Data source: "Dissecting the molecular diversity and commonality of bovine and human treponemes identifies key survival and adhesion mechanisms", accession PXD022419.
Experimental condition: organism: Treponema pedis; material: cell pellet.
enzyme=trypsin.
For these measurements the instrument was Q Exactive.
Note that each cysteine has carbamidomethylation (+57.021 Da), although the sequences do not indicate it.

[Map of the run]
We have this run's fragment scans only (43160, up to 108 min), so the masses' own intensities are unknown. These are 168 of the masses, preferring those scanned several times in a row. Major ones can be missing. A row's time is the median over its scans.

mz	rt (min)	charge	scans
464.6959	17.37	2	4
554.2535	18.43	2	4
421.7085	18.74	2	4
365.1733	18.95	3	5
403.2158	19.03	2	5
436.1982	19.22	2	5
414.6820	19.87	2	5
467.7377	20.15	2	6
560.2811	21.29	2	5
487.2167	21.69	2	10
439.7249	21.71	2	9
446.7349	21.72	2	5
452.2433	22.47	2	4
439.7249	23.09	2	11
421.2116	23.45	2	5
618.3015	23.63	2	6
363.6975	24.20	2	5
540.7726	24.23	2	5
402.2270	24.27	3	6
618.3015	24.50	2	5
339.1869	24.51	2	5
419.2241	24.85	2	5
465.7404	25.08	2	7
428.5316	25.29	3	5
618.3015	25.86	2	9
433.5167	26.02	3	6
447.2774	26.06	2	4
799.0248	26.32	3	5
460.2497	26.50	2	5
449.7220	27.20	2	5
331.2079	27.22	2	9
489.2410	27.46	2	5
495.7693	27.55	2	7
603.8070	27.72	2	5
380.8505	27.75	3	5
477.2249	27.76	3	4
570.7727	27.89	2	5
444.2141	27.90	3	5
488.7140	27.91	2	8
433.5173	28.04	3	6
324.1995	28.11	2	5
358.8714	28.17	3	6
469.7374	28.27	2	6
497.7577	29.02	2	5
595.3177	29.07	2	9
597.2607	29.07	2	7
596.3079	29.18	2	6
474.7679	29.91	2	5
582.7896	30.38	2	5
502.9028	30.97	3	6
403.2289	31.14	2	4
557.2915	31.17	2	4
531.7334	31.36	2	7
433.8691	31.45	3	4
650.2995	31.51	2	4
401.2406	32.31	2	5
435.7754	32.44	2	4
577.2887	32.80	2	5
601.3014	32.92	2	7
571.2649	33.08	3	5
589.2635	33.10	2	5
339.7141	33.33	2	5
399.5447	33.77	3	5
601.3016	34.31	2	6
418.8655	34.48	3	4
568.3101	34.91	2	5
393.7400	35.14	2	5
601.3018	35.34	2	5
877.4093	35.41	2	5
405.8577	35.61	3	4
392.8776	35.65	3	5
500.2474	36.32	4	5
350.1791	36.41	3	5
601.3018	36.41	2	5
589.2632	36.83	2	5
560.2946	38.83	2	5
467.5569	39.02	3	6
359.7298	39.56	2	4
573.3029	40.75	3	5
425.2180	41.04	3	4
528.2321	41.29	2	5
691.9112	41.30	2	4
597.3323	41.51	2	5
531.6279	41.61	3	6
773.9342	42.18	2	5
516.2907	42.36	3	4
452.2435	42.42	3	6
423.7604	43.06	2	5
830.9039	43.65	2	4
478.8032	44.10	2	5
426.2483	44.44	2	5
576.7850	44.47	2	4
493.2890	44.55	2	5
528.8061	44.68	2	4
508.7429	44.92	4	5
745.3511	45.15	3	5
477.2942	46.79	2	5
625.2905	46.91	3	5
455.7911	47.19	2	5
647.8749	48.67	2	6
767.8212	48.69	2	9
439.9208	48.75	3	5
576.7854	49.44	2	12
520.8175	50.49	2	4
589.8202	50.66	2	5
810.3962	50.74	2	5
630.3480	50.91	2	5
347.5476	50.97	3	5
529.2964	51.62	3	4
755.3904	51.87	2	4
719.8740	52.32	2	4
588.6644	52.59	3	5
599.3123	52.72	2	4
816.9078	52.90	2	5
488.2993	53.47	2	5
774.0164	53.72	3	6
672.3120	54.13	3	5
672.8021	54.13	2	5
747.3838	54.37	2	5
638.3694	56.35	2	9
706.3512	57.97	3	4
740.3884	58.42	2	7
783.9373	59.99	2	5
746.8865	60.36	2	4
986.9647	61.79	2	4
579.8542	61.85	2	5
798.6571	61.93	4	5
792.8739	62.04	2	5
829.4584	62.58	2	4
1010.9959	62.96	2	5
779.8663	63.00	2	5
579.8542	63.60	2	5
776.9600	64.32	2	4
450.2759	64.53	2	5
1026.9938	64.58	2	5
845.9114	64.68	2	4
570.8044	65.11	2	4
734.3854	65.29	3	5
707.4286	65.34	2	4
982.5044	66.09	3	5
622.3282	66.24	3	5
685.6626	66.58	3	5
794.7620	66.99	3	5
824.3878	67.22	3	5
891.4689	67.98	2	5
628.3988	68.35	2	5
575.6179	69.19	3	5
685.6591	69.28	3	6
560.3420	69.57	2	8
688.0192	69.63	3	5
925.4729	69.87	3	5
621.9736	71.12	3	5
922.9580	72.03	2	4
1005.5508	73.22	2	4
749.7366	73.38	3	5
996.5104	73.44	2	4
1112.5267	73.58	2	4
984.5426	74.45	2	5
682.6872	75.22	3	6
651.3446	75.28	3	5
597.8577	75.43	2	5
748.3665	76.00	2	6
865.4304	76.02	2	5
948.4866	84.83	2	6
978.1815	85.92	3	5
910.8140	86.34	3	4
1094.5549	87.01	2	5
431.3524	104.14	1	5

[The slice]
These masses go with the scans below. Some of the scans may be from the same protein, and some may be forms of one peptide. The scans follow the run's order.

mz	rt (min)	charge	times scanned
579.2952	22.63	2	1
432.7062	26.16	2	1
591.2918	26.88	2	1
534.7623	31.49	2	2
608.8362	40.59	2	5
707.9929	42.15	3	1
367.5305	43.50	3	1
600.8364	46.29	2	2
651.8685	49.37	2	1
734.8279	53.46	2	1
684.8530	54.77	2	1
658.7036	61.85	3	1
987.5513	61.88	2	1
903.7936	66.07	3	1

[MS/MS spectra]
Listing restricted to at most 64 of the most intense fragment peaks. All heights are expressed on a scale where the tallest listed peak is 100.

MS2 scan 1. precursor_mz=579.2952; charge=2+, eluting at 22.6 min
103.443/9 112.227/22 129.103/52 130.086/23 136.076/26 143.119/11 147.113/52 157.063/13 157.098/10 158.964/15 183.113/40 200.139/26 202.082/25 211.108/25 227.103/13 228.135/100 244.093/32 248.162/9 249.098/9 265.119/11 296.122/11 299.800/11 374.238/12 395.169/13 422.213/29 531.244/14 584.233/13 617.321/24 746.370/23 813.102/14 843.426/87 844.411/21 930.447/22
ID: INSPENENLK (99%)
Protein: Permease (TPE_0579, S5ZSL6, Treponema pedis)
Assignments:
- 147.113: y1
- 374.238: y3
- 617.321: y5
- 746.370: y6
- 843.426: y7
- 422.213: y7++
- 930.447: y8
- 228.135: b2
- 129.103: y1-H2O
- 130.086: y1-NH3
- 211.108: b2-NH3
- 200.139: a2
- 202.082: int NS
- 227.103: int PE
- 244.093: int EN
- 584.233: int PENEN

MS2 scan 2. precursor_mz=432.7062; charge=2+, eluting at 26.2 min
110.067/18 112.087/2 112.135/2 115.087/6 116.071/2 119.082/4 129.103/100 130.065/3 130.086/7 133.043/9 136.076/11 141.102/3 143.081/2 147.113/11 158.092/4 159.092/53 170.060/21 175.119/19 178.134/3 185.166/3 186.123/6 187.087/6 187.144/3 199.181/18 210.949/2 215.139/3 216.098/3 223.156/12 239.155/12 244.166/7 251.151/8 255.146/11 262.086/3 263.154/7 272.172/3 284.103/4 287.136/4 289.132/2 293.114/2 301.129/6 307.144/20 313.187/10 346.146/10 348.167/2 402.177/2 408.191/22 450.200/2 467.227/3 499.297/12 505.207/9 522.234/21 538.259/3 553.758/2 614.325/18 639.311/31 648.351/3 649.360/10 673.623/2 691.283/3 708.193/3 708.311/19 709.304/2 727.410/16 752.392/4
ID: GVWNTCK (98%)
Protein: 3-oxoacyl-[acyl-carrier protein] reductase (fabG, S6A3A6, Treponema pedis)
Assignments:
- 147.113: y1
- 307.144: y2
- 408.191: y3
- 522.234: y4
- 708.311: y5
- 130.086: y1-NH3
- 289.132: y2-H2O
- 505.207: y4-NH3
- 691.283: y5-NH3
- 346.146: y5-NH3++
- 129.103: a2
- 216.098: int NT
- 262.086: int TC
- 301.129: int WN
- 402.177: int WNT
- 133.043: Imm-C(cam)
- 159.092: Imm-W

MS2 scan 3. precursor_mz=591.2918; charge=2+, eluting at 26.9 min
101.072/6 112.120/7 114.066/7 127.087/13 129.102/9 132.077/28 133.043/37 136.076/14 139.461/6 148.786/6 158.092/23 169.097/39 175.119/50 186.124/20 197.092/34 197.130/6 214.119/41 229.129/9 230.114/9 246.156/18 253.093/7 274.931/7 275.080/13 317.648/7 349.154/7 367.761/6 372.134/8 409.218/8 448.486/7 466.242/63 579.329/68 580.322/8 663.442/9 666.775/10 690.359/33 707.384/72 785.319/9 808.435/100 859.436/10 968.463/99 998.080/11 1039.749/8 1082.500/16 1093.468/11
ID: VNCTQLGYAR (99%)
Protein: 3-oxoacyl-[acyl-carrier protein] reductase (fabG, S6A3A6, Treponema pedis)
Assignments:
- 175.119: y1
- 246.156: y2
- 409.218: y3
- 466.242: y4
- 579.329: y5
- 707.384: y6
- 808.435: y7
- 968.463: y8
- 1082.500: y9
- 214.119: b2
- 158.092: y1-NH3
- 229.129: y2-NH3
- 690.359: y6-NH3
- 197.092: b2-NH3
- 186.124: a2
- 230.114: int TQ
- 275.080: int NC
- 101.072: Imm-Q
- 133.043: Imm-C(cam)
- 136.076: Imm-Y

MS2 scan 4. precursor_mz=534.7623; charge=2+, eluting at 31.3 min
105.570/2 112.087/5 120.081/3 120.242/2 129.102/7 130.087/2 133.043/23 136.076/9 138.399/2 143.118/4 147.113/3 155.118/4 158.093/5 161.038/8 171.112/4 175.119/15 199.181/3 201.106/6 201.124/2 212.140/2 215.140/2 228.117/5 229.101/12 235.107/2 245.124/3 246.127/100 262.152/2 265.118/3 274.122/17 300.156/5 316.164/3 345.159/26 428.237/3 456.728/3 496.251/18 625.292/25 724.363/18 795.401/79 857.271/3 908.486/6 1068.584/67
ID: CLAVEYASR (99%)
Protein: 3-oxoacyl-[acyl-carrier protein] reductase (fabG, S6A3A6, Treponema pedis)
Assignments:
- 175.119: y1
- 262.152: y2
- 496.251: y4
- 625.292: y5
- 724.363: y6
- 795.401: y7
- 908.486: y8
- 274.122: b2
- 345.159: b3
- 158.093: y1-NH3
- 245.124: y2-NH3
- 316.164: y3-NH3
- 133.043: a1
- 246.127: a2
- 143.118: int AV-CO
- 171.112: int AV
- 235.107: int YA
- 300.156: int AVE
- 112.087: Imm-R-NH3
- 136.076: Imm-Y

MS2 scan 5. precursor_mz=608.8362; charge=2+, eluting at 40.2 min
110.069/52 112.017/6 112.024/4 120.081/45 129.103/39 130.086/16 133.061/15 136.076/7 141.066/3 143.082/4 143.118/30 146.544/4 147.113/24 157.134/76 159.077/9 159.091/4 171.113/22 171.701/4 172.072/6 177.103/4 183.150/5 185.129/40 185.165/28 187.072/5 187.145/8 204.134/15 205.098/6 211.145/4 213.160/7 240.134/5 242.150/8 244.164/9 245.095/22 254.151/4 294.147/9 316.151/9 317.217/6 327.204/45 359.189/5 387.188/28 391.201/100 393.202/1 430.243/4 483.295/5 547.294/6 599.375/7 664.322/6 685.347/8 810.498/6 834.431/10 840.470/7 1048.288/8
ID: AISDIAVGVPM[Oxidation]K (99%)
Protein: 3-oxoacyl-[acyl-carrier protein] reductase (fabG, S6A3A6, Treponema pedis)
Assignments:
- 147.113: y1
- 294.147: y2
- 391.201: y3
- 547.294: y5
- 185.129: b2
- 387.188: b4
- 129.103: y1-H2O
- 130.086: y1-NH3
- 327.204: y3-CH4SO
- 483.295: y5-CH4SO
- 254.151: b3-H2O
- 157.134: a2
- 244.164: a3
- 316.151: int ISD

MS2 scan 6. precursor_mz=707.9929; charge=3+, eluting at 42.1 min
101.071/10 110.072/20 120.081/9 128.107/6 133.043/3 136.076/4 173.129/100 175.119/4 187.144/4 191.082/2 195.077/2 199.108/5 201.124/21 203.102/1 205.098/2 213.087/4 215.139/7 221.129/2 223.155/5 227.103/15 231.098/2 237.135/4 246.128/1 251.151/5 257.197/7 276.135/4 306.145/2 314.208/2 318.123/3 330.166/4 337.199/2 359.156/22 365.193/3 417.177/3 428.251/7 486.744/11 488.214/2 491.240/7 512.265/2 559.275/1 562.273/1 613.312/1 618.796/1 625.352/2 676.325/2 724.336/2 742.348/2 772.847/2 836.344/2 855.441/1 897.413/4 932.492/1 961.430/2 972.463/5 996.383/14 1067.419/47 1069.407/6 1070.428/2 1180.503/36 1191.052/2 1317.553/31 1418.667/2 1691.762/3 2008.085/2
ID: TVETFGAVHIACCNAGVCR (99%)
Protein: 3-oxoacyl-[acyl-carrier protein] reductase (fabG, S6A3A6, Treponema pedis)
Assignments:
- 175.119: y1
- 491.240: y4
- 246.128: y4++
- 562.273: y5
- 676.325: y6
- 836.344: y7
- 996.383: y8
- 1067.419: y9
- 1180.503: y10
- 1317.553: y11
- 772.847: y14++
- 1691.762: y15
- 961.430: y17++
- 201.124: b2
- 330.166: b3
- 318.123: y2-NH3
- 173.129: a2
- 203.102: int ET-CO
- 205.098: int FG
- 213.087: int ET-H2O
- 223.155: int HI-CO
- 231.098: int ET
- 237.135: int VH
- 251.151: int HI
- 276.135: int FGA
- 306.145: int TFG
- 365.193: int GAVH
- 110.072: Imm-H
- 120.081: Imm-F
- 133.043: Imm-C(cam)

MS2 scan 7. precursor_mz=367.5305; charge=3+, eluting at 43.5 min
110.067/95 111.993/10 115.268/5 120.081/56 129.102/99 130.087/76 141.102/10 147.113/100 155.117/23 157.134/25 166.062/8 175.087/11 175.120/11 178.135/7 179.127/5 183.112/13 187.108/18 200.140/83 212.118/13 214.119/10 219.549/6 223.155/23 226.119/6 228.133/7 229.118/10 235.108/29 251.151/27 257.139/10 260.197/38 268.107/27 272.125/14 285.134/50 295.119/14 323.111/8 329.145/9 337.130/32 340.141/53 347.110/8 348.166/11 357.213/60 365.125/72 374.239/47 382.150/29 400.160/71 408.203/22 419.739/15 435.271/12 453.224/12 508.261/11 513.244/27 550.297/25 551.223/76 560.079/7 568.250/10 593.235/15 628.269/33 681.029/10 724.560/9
ID: DFHIDVNIK (99%)
Protein: 3-oxoacyl-[acyl-carrier protein] reductase (fabG, S6A3A6, Treponema pedis)
Assignments:
- 147.113: y1
- 260.197: y2
- 374.239: y3
- 419.739: y7++
- 400.160: b3
- 513.244: b4
- 628.269: b5
- 129.102: y1-H2O
- 130.087: y1-NH3
- 357.213: y3-NH3
- 382.150: b3-H2O
- 235.108: a2
- 329.145: int DVN
- 120.081: Imm-F

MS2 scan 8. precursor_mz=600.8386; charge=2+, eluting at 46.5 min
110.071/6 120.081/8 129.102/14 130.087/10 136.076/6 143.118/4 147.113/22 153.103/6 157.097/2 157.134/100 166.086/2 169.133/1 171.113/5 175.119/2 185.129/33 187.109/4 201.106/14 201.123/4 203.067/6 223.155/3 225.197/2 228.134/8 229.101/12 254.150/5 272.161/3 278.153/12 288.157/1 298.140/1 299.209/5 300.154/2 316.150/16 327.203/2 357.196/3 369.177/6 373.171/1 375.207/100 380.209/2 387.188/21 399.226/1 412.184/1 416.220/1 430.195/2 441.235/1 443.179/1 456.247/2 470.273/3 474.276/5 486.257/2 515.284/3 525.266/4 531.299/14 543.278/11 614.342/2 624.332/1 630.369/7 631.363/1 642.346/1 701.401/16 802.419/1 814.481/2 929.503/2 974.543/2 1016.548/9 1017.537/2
Compared with scan 5, the neutral mass is about 16.00 Da lighter. Recurring here: scan 5's b2, b4 and y1. Shifted by that mass: that scan's y2 to 278.153, y3 to 375.207, y5 to 531.299.
ID: AISDIAVGVPMK (99%)
Protein: 3-oxoacyl-[acyl-carrier protein] reductase (fabG, S6A3A6, Treponema pedis)
Assignments:
- 147.113: y1
- 278.153: y2
- 375.207: y3
- 474.276: y4
- 531.299: y5
- 630.369: y6
- 701.401: y7
- 814.481: y8
- 929.503: y9
- 1016.548: y10
- 185.129: b2
- 272.161: b3
- 387.188: b4
- 129.102: y1-H2O
- 130.087: y1-NH3
- 357.196: y3-H2O
- 254.150: b3-H2O
- 369.177: b4-H2O
- 157.134: a2
- 143.118: int AV-CO
- 157.097: int VG
- 171.113: int AV
- 201.106: int PM-CO
- 201.123: int IS
- 203.067: int SD
- 228.134: int AVG
- 229.101: int PM
- 298.140: int ISD-H2O
- 300.154: int DIA
- 316.150: int ISD
- 327.203: int AVGV
- 399.226: int DIAV

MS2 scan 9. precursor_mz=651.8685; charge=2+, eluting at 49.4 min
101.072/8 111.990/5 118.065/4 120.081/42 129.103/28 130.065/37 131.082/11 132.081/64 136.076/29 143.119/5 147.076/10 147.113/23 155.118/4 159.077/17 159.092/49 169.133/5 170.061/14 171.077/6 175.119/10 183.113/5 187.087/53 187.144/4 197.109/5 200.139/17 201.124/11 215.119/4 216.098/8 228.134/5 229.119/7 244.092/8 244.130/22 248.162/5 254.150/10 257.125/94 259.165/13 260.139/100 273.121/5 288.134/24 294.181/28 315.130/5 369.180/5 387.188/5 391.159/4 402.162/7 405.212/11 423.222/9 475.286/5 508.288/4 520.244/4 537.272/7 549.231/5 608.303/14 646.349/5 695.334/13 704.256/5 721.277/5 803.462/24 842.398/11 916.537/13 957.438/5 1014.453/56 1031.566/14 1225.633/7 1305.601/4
ID: GTIDISQLNLTK (90%)
Protein: Permease (TPE_0579, S5ZSL6, Treponema pedis)
Assignments:
- 147.113: y1
- 248.162: y2
- 475.286: y4
- 803.462: y7
- 916.537: y8
- 1031.566: y9
- 159.077: b2
- 387.188: b4
- 129.103: y1-H2O
- 254.150: b3-H2O
- 369.180: b4-H2O
- 131.082: a2
- 101.072: Imm-Q
Probably co-isolated: TWGDFSANEFK [z=2] - b2 288.134, y2 294.181, y3 423.222, y5 608.303, y6 695.334, y8 957.438, y9 1014.453

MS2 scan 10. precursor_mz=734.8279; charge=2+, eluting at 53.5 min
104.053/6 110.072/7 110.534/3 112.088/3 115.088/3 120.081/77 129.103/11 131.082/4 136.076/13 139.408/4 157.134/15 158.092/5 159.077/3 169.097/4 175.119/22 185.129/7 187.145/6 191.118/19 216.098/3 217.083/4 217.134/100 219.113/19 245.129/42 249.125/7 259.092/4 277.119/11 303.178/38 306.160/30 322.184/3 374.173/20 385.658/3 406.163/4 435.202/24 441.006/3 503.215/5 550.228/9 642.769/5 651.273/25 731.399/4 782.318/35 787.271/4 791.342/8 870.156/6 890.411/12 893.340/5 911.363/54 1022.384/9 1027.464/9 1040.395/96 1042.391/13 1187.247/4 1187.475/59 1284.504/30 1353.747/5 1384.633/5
ID: LAPFEEMTDEMR (99%)
Protein: 3-oxoacyl-[acyl-carrier protein] reductase (fabG, S6A3A6, Treponema pedis)
Assignments:
- 175.119: y1
- 306.160: y2
- 435.202: y3
- 550.228: y4
- 651.273: y5
- 782.318: y6
- 911.363: y7
- 1040.395: y8
- 1187.475: y9
- 642.769: y10++
- 185.129: b2
- 158.092: y1-NH3
- 893.340: y7-H2O
- 1022.384: y8-H2O
- 157.134: a2
- 169.097: int AP
- 217.083: int TD
- 217.134: int PF-CO
- 245.129: int PF
- 249.125: int FE-CO
- 259.092: int EE
- 277.119: int FE
- 374.173: int PFE
- 406.163: int FEE
- 503.215: int PFEE
- 104.053: Imm-M
- 112.088: Imm-R-NH3
- 120.081: Imm-F

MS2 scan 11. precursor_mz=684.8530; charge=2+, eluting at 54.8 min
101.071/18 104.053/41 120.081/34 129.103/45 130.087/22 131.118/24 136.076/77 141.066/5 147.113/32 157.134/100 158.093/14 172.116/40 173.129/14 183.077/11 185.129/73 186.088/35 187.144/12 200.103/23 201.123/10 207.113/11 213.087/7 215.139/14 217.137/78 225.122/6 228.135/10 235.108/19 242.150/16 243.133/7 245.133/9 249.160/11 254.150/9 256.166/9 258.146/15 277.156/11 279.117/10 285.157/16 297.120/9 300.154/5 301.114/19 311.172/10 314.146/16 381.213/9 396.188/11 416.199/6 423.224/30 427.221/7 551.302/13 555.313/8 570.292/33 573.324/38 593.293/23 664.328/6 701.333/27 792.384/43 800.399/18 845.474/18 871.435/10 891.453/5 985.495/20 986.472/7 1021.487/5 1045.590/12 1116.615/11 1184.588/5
ID: ALAQNAVMFFEK (99%)
Protein: Permease (TPE_0579, S5ZSL6, Treponema pedis)
Assignments:
- 147.113: y1
- 423.224: y3
- 570.292: y4
- 701.333: y5
- 800.399: y6
- 871.435: y7
- 1184.588: y10
- 185.129: b2
- 256.166: b3
- 129.103: y1-H2O
- 130.087: y1-NH3
- 258.146: y2-H2O
- 427.221: y7-H2O++
- 157.134: a2
- 285.157: int NAV
- 314.146: int AQN
- 416.199: int NAVM
- 101.071: Imm-Q
- 104.053: Imm-M
- 120.081: Imm-F

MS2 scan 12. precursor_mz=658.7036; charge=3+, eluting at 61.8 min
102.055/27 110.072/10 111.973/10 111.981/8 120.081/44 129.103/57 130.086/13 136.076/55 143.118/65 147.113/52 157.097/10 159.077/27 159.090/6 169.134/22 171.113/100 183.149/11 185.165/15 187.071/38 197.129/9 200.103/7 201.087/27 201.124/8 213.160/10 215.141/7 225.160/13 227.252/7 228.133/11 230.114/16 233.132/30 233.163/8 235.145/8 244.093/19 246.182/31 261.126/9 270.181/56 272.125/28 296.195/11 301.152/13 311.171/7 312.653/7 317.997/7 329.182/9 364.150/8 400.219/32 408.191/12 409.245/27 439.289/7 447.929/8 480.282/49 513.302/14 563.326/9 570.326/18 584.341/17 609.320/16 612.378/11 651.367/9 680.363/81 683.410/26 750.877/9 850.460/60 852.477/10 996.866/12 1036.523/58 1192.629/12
ID: VAVITGAAVGVGEGIAEAYVK (99%)
Protein: 3-oxoacyl-[acyl-carrier protein] reductase (fabG, S6A3A6, Treponema pedis)
Assignments:
- 147.113: y1
- 246.182: y2
- 409.245: y3
- 480.282: y4
- 609.320: y5
- 680.363: y6
- 850.460: y8
- 1036.523: y10
- 1192.629: y12
- 171.113: b2
- 270.181: b3
- 612.378: b7
- 683.410: b8
- 129.103: y1-H2O
- 130.086: y1-NH3
- 143.118: a2
- 157.097: int VG
- 159.077: int TG
- 185.165: int VI-CO
- 187.071: int GE
- 197.129: int IT-H2O
- 200.103: int GAA
- 201.087: int AE
- 213.160: int VI
- 215.141: int IT
- 228.133: int AVG
- 230.114: int TGA
- 244.093: int GEG
- 272.125: int AEA
- 301.152: int TGAA
- 364.150: int EAY
- 102.055: Imm-E
- 136.076: Imm-Y

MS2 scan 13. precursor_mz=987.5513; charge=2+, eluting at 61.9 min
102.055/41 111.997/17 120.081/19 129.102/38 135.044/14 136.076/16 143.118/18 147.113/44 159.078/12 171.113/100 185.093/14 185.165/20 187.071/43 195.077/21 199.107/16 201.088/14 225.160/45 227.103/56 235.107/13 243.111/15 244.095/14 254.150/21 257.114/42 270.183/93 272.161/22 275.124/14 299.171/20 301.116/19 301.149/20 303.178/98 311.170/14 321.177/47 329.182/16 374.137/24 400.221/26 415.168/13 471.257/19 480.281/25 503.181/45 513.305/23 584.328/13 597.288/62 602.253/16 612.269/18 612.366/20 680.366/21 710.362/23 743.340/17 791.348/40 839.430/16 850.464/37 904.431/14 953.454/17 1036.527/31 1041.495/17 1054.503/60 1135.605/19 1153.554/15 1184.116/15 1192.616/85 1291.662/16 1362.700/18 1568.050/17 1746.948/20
The same neutral mass as scan 12, at another charge and at about the same time. The peaks in common include that scan's b3, b7, y1, y4, y6, y8, y10 and y12.
ID: VAVITGAAVGVGEGIAEAYVK (99%)
Protein: 3-oxoacyl-[acyl-carrier protein] reductase (fabG, S6A3A6, Treponema pedis)
Assignments:
- 147.113: y1
- 480.281: y4
- 680.366: y6
- 850.464: y8
- 1036.527: y10
- 1135.605: y11
- 1192.616: y12
- 1362.700: y14
- 171.113: b2
- 270.183: b3
- 612.366: b7
- 129.102: y1-H2O
- 143.118: a2
- 244.095: int GEG
- 254.150: int ITG-H2O
- 272.161: int ITG
- 299.171: int GAAV
- 301.149: int TGAA
- 102.055: Imm-E
- 136.076: Imm-Y
Probably co-isolated: FGLPEM[Oxidation]EVTNEIFESSK [z=2] - y3 321.177, y5 597.288, y8 953.454, y9 1054.503

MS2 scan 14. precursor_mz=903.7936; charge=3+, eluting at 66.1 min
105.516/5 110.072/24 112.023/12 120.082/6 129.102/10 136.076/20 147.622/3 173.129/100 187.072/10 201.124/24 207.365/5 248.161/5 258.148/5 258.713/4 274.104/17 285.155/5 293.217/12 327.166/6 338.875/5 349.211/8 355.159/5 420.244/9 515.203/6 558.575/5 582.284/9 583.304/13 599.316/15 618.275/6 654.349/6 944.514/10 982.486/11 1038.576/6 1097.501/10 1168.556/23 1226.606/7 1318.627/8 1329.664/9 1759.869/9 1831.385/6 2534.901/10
ID: QGGGSIVIASSVTGDIVADAGEAAYATTK (90%)
Protein: 3-oxoacyl-[acyl-carrier protein] reductase (fabG, S6A3A6, Treponema pedis)
Assignments:
- 248.161: y2
- 349.211: y3
- 420.244: y4
- 583.304: y5
- 654.349: y6
- 982.486: y10
- 1097.501: y11
- 1168.556: y12
- 599.316: b7
- 1329.664: b15
- 129.102: y1-H2O
- 582.284: b7-NH3
- 1038.576: b12-H2O
- 274.104: int TGD
- 136.076: Imm-Y

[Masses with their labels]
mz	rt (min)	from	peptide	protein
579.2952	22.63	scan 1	INSPENENLK	Permease (S5ZSL6)
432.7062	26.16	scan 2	GVWNTCK	fabG
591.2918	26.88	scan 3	VNCTQLGYAR	fabG
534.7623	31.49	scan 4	CLAVEYASR	fabG
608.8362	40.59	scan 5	AISDIAVGVPM[Oxidation]K	fabG
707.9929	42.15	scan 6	TVETFGAVHIACCNAGVCR	fabG
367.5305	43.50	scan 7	DFHIDVNIK	fabG
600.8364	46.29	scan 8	AISDIAVGVPMK	fabG
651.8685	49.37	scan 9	GTIDISQLNLTK	Permease (S5ZSL6)
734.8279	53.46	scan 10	LAPFEEMTDEMR	fabG
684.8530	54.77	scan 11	ALAQNAVMFFEK	Permease (S5ZSL6)
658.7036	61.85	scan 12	VAVITGAAVGVGEGIAEAYVK	fabG
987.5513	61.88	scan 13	VAVITGAAVGVGEGIAEAYVK	fabG
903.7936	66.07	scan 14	QGGGSIVIASSVTGDIVADAGEAAYATTK	fabG

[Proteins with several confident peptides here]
- Scans 1, 9 and 11: 3 peptides of Permease (TPE_0579, S5ZSL6, Treponema pedis). These scans cover residues 100-121 and 134-145 of its 374 residues.
- Scans 2, 3, 4, 5, 6, 7, 8, 10, 12, 13 and 14: 9 peptides of 3-oxoacyl-[acyl-carrier protein] reductase (fabG, S6A3A6, Treponema pedis). These scans cover residues 8-28, 77-123, 132-160, 169-177, 181-190 and 209-220 of its 265 residues.